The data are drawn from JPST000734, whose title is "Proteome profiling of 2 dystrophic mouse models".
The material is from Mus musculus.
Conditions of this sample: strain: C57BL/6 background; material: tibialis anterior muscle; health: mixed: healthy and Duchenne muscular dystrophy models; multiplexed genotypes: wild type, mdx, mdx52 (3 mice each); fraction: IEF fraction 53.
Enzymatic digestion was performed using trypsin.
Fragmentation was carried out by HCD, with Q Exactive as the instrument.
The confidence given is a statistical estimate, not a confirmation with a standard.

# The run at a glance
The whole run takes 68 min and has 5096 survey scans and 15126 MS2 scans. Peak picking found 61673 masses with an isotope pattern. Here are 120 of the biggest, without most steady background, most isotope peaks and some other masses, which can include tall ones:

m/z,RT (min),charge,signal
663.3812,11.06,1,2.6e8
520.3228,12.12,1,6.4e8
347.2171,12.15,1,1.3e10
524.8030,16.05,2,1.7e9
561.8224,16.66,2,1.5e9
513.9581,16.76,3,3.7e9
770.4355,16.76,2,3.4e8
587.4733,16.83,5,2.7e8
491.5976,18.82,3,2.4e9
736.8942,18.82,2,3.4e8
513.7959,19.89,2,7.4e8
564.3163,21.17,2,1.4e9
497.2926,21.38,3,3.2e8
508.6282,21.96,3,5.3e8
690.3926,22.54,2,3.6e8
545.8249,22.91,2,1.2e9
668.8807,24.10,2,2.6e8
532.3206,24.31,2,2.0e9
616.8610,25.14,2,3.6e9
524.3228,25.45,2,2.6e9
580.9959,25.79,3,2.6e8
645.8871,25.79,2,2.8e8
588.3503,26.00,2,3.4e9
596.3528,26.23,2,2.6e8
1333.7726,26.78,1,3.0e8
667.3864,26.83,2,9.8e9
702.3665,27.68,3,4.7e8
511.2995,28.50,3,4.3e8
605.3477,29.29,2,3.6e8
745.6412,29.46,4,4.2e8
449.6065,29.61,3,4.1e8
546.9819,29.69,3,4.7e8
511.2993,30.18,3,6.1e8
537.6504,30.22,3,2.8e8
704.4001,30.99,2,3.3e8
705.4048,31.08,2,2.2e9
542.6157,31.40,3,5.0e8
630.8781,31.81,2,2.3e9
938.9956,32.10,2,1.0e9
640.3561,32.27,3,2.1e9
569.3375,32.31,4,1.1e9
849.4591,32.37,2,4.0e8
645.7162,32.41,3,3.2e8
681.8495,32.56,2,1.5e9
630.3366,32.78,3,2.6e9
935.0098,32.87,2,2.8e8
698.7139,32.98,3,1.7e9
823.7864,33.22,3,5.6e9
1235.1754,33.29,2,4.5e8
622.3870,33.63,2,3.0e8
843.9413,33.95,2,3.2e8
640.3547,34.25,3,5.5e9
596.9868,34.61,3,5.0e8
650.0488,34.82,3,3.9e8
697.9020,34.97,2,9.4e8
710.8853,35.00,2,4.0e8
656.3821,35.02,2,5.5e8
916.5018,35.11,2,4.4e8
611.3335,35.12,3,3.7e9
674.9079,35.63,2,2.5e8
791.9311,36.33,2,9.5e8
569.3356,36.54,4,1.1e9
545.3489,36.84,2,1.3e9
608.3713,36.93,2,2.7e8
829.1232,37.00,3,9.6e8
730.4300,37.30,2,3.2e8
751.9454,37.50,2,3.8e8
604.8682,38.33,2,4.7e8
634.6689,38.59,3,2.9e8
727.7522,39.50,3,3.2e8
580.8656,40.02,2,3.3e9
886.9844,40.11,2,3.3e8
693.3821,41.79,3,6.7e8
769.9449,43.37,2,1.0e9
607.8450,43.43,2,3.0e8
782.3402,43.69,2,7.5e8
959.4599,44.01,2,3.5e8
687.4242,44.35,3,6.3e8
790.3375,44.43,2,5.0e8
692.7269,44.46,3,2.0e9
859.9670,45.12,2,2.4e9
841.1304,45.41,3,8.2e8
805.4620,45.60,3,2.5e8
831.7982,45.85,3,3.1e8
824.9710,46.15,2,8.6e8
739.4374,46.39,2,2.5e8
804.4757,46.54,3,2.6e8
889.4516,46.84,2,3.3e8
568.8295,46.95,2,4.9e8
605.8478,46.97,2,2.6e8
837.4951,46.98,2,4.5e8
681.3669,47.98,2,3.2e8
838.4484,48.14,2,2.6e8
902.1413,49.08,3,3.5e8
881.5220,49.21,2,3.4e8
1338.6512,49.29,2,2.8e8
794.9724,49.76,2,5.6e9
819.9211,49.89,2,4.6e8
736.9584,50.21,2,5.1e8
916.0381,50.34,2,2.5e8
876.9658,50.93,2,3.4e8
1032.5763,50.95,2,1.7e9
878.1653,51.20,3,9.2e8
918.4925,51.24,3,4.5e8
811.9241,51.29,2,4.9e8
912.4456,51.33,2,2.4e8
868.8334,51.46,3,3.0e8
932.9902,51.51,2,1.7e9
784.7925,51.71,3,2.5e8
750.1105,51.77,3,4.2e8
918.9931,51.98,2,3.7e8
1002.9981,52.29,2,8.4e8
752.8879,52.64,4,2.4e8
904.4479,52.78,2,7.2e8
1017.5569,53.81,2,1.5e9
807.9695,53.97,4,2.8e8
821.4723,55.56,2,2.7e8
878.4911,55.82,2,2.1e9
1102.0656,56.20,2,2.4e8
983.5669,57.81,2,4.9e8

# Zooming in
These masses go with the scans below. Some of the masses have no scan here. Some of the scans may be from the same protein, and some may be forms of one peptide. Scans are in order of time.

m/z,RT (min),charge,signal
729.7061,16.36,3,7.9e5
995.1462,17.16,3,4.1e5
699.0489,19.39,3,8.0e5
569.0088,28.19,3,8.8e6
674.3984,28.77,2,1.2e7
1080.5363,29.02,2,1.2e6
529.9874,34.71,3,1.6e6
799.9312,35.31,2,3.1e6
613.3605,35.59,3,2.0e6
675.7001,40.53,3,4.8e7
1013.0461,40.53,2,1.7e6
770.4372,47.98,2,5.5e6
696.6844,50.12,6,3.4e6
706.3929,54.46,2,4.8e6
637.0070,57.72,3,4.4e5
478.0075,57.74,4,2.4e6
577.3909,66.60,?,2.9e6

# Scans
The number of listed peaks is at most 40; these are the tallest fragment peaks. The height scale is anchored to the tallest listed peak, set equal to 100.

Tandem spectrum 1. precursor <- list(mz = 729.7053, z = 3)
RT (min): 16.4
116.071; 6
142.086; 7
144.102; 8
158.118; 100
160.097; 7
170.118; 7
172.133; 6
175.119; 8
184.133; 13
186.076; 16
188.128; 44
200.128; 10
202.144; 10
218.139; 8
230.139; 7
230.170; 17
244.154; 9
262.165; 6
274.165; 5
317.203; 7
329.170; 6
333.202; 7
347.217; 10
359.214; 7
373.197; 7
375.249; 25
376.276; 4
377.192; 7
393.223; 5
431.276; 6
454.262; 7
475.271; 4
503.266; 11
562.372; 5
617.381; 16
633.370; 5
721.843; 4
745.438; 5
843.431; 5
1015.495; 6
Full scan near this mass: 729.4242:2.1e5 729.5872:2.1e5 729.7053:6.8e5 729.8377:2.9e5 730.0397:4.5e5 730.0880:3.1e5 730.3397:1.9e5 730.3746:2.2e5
Likeliest peptide: (+229.16)-EGSPGAEGSP(+15.99)GRDGAP(+15.99)GAK(+229.16)
Reliability: speculative
Alternative assignments: (+229.16)-EGSP(+15.99)GAEGSPGRDGAP(+15.99)GAK(+229.16), speculative
The site of the modification is ambiguous.
Source protein: Collagen alpha-1(I) chain (Col1a1, P11087), if the peptide is right
Fragment ions, assuming the first: tag ion (230.170) | y3-17^2 (244.154) | b1 (359.214) | y1 (376.276) | a3 (475.271) | b3 (503.266) | y4 (617.381) | b13^2 (721.843) | y6 (745.438)

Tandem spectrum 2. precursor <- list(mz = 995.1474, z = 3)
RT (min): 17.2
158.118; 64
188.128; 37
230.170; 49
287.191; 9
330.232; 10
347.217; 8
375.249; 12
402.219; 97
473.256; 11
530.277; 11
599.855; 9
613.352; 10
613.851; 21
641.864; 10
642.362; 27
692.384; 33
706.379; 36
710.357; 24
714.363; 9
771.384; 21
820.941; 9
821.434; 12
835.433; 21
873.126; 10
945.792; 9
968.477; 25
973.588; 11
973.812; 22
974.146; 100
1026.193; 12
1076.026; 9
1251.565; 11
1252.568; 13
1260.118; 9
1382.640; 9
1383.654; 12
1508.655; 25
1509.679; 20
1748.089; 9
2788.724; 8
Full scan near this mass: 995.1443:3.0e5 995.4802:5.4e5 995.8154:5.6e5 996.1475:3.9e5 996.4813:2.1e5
Likeliest peptide: (+229.16)-GDAGP(+15.99)AGPK(+229.16)GEP(+15.99)GSP(+15.99)GENGAP(+15.99)GQM(+15.99)GPR
Reliability: speculative
Alternative assignments: none
Source protein: Collagen alpha-1(I) chain (Col1a1, P11087), if the peptide is right
Fragment ions: tag ion (230.170) | b1 (287.191) | b2 (402.219) | b3 (473.256) | b4 (530.277) | b9^2 (613.352) | b10^2 (641.864) | b11^2 (706.379) | y7-64 (710.357) | b6 (714.363) | b7 (771.384) | precursor-64^3 (973.812) | y13-64 (1251.565) | y13-64 13C (1252.568)

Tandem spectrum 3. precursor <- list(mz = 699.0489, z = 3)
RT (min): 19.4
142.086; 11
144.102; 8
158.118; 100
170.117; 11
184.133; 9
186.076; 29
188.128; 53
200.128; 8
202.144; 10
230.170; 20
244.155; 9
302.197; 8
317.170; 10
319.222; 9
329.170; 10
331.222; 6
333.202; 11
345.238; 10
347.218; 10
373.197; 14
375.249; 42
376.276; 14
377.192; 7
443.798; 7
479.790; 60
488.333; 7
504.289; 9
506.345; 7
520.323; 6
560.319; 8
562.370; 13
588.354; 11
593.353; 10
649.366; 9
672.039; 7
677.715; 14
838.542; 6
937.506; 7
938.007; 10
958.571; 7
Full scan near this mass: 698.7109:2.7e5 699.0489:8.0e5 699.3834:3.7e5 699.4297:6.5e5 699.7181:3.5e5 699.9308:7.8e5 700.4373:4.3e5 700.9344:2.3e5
Likeliest peptide: (+229.16)-K(+229.16)QQDVQEEM(+15.99)EK(+229.16)
Reliability: good
Alternative assignments: none
Source protein: Tetratricopeptide repeat protein 5 (Ttc5, Q99LG4)
Fragment ions: tag ion (230.170) | y2-18^2 (244.155) | y1 (376.276) | b4^2 (479.790) | b5-18^2 (520.323) | y3-64 (588.354) | b6^2 (593.353) | b7-17^2 (649.366) | precursor-64^3 (677.715) | b4 (958.571)

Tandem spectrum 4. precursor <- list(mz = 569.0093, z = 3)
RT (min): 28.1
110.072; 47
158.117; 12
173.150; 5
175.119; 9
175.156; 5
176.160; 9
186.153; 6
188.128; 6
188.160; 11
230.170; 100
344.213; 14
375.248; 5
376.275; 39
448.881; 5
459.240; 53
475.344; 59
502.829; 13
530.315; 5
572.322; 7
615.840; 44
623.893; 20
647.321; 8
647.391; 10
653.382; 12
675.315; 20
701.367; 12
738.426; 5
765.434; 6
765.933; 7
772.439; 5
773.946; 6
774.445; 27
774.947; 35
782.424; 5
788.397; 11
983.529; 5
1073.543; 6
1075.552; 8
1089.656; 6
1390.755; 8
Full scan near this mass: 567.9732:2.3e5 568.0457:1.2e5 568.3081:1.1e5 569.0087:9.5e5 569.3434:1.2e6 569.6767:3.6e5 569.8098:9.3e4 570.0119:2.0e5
Likeliest peptide: (+229.16)-NDLEK(+229.16)GDVK(+229.16)
Reliability: firm
Alternative assignments: none
Source protein: Coatomer subunit beta (Copb1, Q9JIF7)
Fragment ions: tag ion (230.170) | b1 (344.213) | y1 (376.275) | b2 (459.240) | y2 (475.344) | y5^2 (502.829) | internal K(+229.16)GD (530.315) | b3 (572.322) | b7^2 (615.840) | y7^2 (623.893) | y4 (647.391) | b4 (701.367)

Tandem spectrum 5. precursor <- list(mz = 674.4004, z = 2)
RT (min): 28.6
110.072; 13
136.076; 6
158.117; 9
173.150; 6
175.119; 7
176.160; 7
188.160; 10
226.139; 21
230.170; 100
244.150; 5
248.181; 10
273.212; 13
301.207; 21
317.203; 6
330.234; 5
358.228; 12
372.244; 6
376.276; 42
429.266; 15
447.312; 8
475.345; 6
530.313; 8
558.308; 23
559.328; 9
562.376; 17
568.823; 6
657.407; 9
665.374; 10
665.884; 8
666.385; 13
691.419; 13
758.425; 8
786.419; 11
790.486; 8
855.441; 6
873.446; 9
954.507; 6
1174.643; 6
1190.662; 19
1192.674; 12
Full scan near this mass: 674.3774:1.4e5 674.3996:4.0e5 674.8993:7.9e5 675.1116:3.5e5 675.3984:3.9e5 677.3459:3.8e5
Likeliest peptide: (+229.16)-AQEVESVK(+229.16)
Reliability: firm
Alternative assignments: none
Source protein: Phosphatidylinositol 3,4,5-trisphosphate 5-phosphatase 1 (Inpp5d, Q9ES52)
Fragment ions: tag ion (230.170) | a1 (273.212) | b1 (301.207) | y1 (376.276) | b2 (429.266) | y2 (475.345) | a3 (530.313) | b3 (558.308) | y3 (562.376) | precursor-17^2 (665.884) | y4 (691.419) | a5 (758.425) | b5 (786.419) | y5 (790.486) | b6-18 (855.441) | b6 (873.446) | b7-18 (954.507)

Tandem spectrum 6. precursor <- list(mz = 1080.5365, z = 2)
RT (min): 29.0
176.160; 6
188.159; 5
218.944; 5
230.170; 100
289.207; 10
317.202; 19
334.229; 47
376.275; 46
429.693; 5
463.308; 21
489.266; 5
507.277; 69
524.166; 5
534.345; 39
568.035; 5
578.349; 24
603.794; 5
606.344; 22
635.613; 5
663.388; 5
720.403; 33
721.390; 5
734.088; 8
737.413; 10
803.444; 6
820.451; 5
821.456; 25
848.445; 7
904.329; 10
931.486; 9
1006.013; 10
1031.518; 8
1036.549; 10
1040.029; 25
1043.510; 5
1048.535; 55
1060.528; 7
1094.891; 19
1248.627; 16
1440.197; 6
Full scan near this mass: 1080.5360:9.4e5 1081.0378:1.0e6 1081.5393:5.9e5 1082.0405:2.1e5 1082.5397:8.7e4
Likeliest peptide: (+229.16)-SW(+3.99)VNQM(+15.99)ESQTGEASK(+229.16)
Reliability: good
Alternative assignments: none
Source protein: Ras GTPase-activating-like protein IQGAP1 (Iqgap1, Q9JKF1)
Fragment ions: tag ion (230.170) | a1 (289.207) | b1 (317.202) | y1 (376.275) | y2 (463.308) | b2-18 (489.266) | b2 (507.277) | y3 (534.345) | a3 (578.349) | b3 (606.344) | y4 (663.388) | y5 (720.403) | y6-18 (803.444) | a5 (820.451) | y6 (821.456) | b5 (848.445) | b6-64 (931.486) | y8 (1036.549) | precursor-64^2 (1048.535) | b7-64 (1060.528) | y10-64 (1248.627)

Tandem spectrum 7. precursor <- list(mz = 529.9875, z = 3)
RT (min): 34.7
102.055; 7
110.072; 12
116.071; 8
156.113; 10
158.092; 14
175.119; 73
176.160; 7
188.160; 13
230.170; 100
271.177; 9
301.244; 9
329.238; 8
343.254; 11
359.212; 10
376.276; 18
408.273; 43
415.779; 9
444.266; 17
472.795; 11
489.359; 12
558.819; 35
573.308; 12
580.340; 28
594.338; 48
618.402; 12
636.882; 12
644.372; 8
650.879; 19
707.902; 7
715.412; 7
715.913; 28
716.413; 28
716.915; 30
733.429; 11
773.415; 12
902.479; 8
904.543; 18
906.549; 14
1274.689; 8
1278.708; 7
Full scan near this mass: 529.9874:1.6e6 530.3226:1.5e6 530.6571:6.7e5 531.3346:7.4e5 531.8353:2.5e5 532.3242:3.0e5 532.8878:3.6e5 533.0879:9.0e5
Likeliest peptide: (+229.16)-LK(+229.16)DEN(+0.98)GALIR
Reliability: good
Alternative assignments: none
Source protein: Protein phosphatase 1 regulatory subunit 12B (Ppp1r12b, Q8BG95) (or a close relative)
Fragment ions: E immonium (102.055) | y1-17 (158.092) | y1 (175.119) | tag ion (230.170) | y2-17 (271.177) | b1 (343.254) | b3^2 (408.273) | b4^2 (472.795) | b6^2 (558.819) | b7^2 (594.338) | y6 (644.372) | b8^2 (650.879) | y7 (773.415)

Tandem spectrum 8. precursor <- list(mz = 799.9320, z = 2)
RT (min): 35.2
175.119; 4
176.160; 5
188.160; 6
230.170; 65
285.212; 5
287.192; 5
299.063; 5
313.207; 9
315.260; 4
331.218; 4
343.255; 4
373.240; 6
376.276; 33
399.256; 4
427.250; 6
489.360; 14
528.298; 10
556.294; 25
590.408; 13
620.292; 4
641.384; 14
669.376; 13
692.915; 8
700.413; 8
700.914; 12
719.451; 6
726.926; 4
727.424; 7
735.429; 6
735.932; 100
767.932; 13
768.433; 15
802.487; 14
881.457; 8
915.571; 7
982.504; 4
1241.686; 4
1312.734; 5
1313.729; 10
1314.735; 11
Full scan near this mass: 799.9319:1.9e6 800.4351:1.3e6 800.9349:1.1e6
Likeliest peptide: (+229.16)-M(+15.99)NEIM(+15.99)ETLK(+229.16)
Reliability: good
Alternative assignments: none
Source protein: BRCA2 and CDKN1A-interacting protein (Bccip, Q9CWI3)
Fragment ions: tag ion (230.170) | y1 (376.276) | b2-64 (427.250) | y2 (489.360) | b3-64 (556.294) | y3 (590.408) | b3 (620.292) | b4-64 (669.376) | y4 (719.451) | precursor-64^2 (767.932) | precursor-64^2 13C (768.433) | y5-64 (802.487) | y6-64 (915.571)

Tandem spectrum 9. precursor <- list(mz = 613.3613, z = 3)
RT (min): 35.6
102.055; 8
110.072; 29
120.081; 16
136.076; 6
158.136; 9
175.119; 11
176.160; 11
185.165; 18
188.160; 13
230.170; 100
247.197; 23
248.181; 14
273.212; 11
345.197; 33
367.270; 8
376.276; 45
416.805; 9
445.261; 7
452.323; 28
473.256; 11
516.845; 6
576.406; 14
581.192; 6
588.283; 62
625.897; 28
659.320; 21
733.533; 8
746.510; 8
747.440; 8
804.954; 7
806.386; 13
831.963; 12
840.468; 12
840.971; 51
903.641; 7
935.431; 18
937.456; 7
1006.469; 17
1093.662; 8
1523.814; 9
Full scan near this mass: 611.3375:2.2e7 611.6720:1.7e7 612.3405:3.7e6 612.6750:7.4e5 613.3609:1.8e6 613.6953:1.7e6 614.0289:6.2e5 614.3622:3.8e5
Likeliest peptide: (+229.16)-DQDAFEAVK(+229.16)K(+229.16)
Reliability: firm
Alternative assignments: none
Source protein: Structural maintenance of chromosomes protein 2 (Smc2, Q8CG48)
Fragment ions: E immonium (102.055) | F immonium (120.081) | tag ion (230.170) | b1 (345.197) | y2^2 (367.270) | y1 (376.276) | y3^2 (416.805) | a2 (445.261) | y4^2 (452.323) | b2 (473.256) | y5^2 (516.845) | b3 (588.283) | y7^2 (625.897) | b4 (659.320) | y2 (733.533) | y9^2 (747.440) | b5 (806.386) | y4 (903.641) | b6 (935.431) | b7 (1006.469)

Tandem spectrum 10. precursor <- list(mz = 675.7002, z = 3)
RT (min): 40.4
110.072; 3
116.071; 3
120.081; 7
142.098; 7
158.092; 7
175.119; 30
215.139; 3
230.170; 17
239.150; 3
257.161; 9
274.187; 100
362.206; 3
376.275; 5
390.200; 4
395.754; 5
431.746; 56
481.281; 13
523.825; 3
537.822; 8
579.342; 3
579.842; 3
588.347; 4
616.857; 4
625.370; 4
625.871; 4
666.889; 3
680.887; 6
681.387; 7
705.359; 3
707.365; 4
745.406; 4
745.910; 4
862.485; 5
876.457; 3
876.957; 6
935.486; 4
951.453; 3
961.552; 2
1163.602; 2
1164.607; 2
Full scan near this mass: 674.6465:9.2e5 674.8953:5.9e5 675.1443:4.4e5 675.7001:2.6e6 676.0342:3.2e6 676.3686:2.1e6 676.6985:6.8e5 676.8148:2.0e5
Likeliest peptide: (+229.16)-C(+57.02)K(+229.16)DVLTGQEFDVR
Reliability: firm
Alternative assignments: none
Source protein: Glycerol-3-phosphate dehydrogenase, mitochondrial (Gpd2, Q64521)
Fragment ions: F immonium (120.081) | y1-17 (158.092) | y1 (175.119) | internal LT (215.139) | tag ion (230.170) | y2-17 (257.161) | y2 (274.187) | a1 (362.206) | b1 (390.200) | b3^2 (431.746) | b4^2 (481.281) | b5^2 (537.822) | b6-18^2 (579.342) | b6-18^2 13C (579.842) | b6^2 (588.347) | b7^2 (616.857) | b8^2 (680.887) | b8^2 13C (681.387) | b9^2 (745.406) | b9^2 13C (745.910) | b3 (862.485) | b11^2 (876.457) | b11^2 13C (876.957) | y8 (951.453) | b4 (961.552) | y10 (1163.602) | y10 13C (1164.607)

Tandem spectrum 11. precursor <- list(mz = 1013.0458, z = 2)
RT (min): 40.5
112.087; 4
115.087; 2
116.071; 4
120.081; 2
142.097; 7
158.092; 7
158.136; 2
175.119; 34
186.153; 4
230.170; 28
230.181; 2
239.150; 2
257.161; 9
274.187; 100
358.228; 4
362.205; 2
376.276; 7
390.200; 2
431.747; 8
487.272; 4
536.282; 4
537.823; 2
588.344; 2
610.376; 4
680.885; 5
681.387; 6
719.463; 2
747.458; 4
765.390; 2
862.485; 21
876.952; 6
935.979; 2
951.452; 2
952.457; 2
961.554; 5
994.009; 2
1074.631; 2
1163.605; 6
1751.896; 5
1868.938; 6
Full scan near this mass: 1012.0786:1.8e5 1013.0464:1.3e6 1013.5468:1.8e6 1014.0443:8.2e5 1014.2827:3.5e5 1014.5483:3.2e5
Same neutral mass as scan 10, in a different charge state and at about the same time. The peaks in common include scan 10's b3, b4, b6^2, b8^2, y1, y2, y8 and y10.
Likeliest peptide: (+229.16)-C(+57.02)K(+229.16)DVLTGQEFDVR
Reliability: firm
Alternative assignments: none
Source protein: Glycerol-3-phosphate dehydrogenase, mitochondrial (Gpd2, Q64521)
Fragment ions: R-17 immonium (112.087) | F immonium (120.081) | y1-17 (158.092) | y1 (175.119) | tag ion (230.170) | y2-17 (257.161) | y2 (274.187) | a1 (362.205) | b1 (390.200) | y4 (536.282) | b6^2 (588.344) | b8^2 (680.885) | b8^2 13C (681.387) | a2 (719.463) | b2 (747.458) | b3 (862.485) | y8 (951.452) | y8 13C (952.457) | b4 (961.554) | b5 (1074.631) | y10 (1163.605) | b11 (1751.896)

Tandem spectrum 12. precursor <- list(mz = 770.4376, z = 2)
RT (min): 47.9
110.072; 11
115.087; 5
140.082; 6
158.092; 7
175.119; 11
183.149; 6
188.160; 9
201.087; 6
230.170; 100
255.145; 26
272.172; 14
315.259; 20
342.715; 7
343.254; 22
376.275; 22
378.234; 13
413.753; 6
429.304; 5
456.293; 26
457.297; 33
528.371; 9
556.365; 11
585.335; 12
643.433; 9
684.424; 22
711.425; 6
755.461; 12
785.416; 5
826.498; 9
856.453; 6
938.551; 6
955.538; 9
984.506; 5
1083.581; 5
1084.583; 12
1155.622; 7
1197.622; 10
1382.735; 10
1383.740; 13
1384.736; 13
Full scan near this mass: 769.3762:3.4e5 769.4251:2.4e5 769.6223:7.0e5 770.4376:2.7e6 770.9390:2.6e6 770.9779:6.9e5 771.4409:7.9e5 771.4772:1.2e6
Likeliest peptide: (+229.16)-LNVQAAEEALPR
Reliability: firm
Alternative assignments: none
Source protein: Glycerol-3-phosphate dehydrogenase, mitochondrial (Gpd2, Q64521)
Fragment ions: y1-17 (158.092) | y1 (175.119) | internal AE (201.087) | tag ion (230.170) | y2-17 (255.145) | y2 (272.172) | a1 (315.259) | b1 (343.254) | a2 (429.304) | y4 (456.293) | b2 (457.297) | a3 (528.371) | b3 (556.365) | y5 (585.335) | b4 (684.424) | b5 (755.461) | y7 (785.416) | b6 (826.498) | y8 (856.453) | b7 (955.538) | y9 (984.506) | y10 (1083.581) | b8 (1084.583) | b9 (1155.622) | y11 (1197.622)

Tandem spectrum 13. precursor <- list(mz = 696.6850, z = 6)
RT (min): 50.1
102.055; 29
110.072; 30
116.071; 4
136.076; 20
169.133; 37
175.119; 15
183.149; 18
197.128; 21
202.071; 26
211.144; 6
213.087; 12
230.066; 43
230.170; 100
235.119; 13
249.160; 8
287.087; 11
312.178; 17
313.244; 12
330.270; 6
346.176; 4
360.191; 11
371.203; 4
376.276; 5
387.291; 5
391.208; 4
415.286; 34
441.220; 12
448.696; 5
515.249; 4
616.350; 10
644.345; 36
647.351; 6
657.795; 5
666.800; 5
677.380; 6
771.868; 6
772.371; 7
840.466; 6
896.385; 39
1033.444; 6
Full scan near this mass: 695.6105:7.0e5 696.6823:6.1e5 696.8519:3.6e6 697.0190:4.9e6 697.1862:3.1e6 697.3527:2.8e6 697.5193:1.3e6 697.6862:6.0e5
Likeliest peptide: (+229.16)-EGK(+100.02)PVYISLPHFLHASPDVSEPIEGLHPNEDEHR
Reliability: speculative
Alternative assignments: none
Source protein: Platelet glycoprotein 4 (Cd36, Q08857), if the peptide is right
Fragment ions: E immonium (102.055) | H immonium (110.072) | Y immonium (136.076) | y1 (175.119) | tag ion (230.170) | y2 (312.178) | internal PVY (360.191) | b4^2 (371.203) | y3 (441.220) | y7^2 (448.696) | a3 (616.350) | b3 (644.345) | internal PIEGLH (647.351) | y11-18^2 (657.795) | y11^2 (666.800) | y13^2 (771.868) | y13^2 13C (772.371) | b5 (840.466) | y7 (896.385) | y8 (1033.444)

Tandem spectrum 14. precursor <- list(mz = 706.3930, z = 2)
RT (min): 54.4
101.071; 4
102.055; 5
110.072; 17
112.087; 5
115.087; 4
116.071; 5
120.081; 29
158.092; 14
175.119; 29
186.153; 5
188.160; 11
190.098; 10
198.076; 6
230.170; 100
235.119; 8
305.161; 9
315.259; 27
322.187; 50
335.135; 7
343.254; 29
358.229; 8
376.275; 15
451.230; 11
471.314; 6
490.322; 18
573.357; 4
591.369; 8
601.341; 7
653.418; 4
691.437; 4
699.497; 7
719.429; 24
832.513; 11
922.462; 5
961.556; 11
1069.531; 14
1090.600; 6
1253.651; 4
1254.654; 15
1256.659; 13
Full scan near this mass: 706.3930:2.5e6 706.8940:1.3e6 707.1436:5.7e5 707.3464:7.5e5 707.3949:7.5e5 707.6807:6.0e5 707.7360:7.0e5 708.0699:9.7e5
Likeliest peptide: (+229.16)-IFTQLEEFR
Reliability: firm
Alternative assignments: none
Source protein: RNA helicase aquarius (Aqr, Q8CFQ3)
Fragment ions: Q immonium (101.071) | E immonium (102.055) | R-17 immonium (112.087) | F immonium (120.081) | y1-17 (158.092) | y1 (175.119) | tag ion (230.170) | y2-17 (305.161) | a1 (315.259) | y2 (322.187) | b1 (343.254) | y3 (451.230) | b2 (490.322) | b3-18 (573.357) | b3 (591.369) | a4 (691.437) | b4 (719.429) | b5 (832.513) | y7 (922.462) | b6 (961.556) | y8 (1069.531) | b7 (1090.600)

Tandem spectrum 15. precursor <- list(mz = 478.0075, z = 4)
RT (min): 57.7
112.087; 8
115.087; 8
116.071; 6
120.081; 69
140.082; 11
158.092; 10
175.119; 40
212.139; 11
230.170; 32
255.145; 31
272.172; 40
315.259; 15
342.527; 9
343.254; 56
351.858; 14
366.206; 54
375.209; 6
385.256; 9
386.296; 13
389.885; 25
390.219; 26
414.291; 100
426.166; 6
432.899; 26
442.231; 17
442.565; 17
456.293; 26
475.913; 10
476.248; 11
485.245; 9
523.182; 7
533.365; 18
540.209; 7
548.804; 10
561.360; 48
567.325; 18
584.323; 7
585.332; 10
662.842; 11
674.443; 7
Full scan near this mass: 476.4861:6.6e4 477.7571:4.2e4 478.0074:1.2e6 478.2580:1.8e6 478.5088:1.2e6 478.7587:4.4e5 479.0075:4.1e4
Against scan 12, this peptide measures about 369.14 Da heavier. The peaks in common include scan 12's b1, y1, y2, y4 and y5.
Likeliest peptide: (+229.16)-LAFLNVQAAEEALPR plus a calcium ion in place of two protons (+37.947 Da), site not determined
Reliability: good
Alternative assignments: none
Source protein: Glycerol-3-phosphate dehydrogenase, mitochondrial (Gpd2, Q64521)
Fragment ions: R-17 immonium (112.087) | F immonium (120.081) | y1-17 (158.092) | y1 (175.119) | tag ion (230.170) | y2-17 (255.145) | y2 (272.172) | a1 (315.259) | b1 (343.254) | y3 (385.256) | a2 (386.296) | b2 (414.291) | y4 (456.293) | a3 (533.365) | b3 (561.360) | y5-18 (567.325) | y5 (585.332) | b4 (674.443)

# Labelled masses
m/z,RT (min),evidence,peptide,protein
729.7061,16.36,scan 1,(+229.16)-EGSPGAEGSP(+15.99)GRDGAP(+15.99)GAK(+229.16) (only a guess),"Col1a1, if the peptide is right"
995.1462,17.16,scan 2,(+229.16)-GDAGP(+15.99)AGPK(+229.16)GEP(+15.99)GSP(+15.99)GENGAP(+15.99)GQM(+15.99)GPR (only a guess),"Col1a1, if the peptide is right"
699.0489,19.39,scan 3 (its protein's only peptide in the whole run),(+229.16)-K(+229.16)QQDVQEEM(+15.99)EK(+229.16),Ttc5 (rests on one peptide)
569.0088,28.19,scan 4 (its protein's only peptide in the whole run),(+229.16)-NDLEK(+229.16)GDVK(+229.16),Copb1 (rests on one peptide)
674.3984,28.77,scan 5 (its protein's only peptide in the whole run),(+229.16)-AQEVESVK(+229.16),Inpp5d (rests on one peptide)
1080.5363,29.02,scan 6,(+229.16)-SW(+3.99)VNQM(+15.99)ESQTGEASK(+229.16),Iqgap1
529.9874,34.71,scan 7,(+229.16)-LK(+229.16)DEN(+0.98)GALIR,Ppp1r12b (or a close relative)
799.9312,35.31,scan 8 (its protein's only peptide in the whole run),(+229.16)-M(+15.99)NEIM(+15.99)ETLK(+229.16),Bccip (rests on one peptide)
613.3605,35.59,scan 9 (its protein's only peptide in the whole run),(+229.16)-DQDAFEAVK(+229.16)K(+229.16),Smc2 (rests on one peptide)
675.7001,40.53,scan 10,(+229.16)-C(+57.02)K(+229.16)DVLTGQEFDVR,Gpd2
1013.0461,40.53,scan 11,(+229.16)-C(+57.02)K(+229.16)DVLTGQEFDVR,Gpd2
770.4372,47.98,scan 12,(+229.16)-LNVQAAEEALPR,Gpd2
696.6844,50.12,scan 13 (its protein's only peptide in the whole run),(+229.16)-EGK(+100.02)PVYISLPHFLHASPDVSEPIEGLHPNEDEHR (only a guess),"Cd36, if the peptide is right (rests on one peptide)"
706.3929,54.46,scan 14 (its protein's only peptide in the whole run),(+229.16)-IFTQLEEFR,Aqr (rests on one peptide)
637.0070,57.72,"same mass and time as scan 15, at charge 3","(+229.16)-LAFLNVQAAEEALPR and a calcium ion in place of two protons (+37.947 Da), position not fixed by the fragments",Gpd2
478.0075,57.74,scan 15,(+229.16)-LAFLNVQAAEEALPR with a calcium ion in place of two protons (+37.947 Da); the site is not settled,Gpd2
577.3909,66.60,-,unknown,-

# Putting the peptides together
- Scans 10, 11, 12 and 15: 3 peptides of Glycerol-3-phosphate dehydrogenase, mitochondrial (Gpd2, Q64521). These scans cover residues 270-282 and 558-572 of its 727 residues.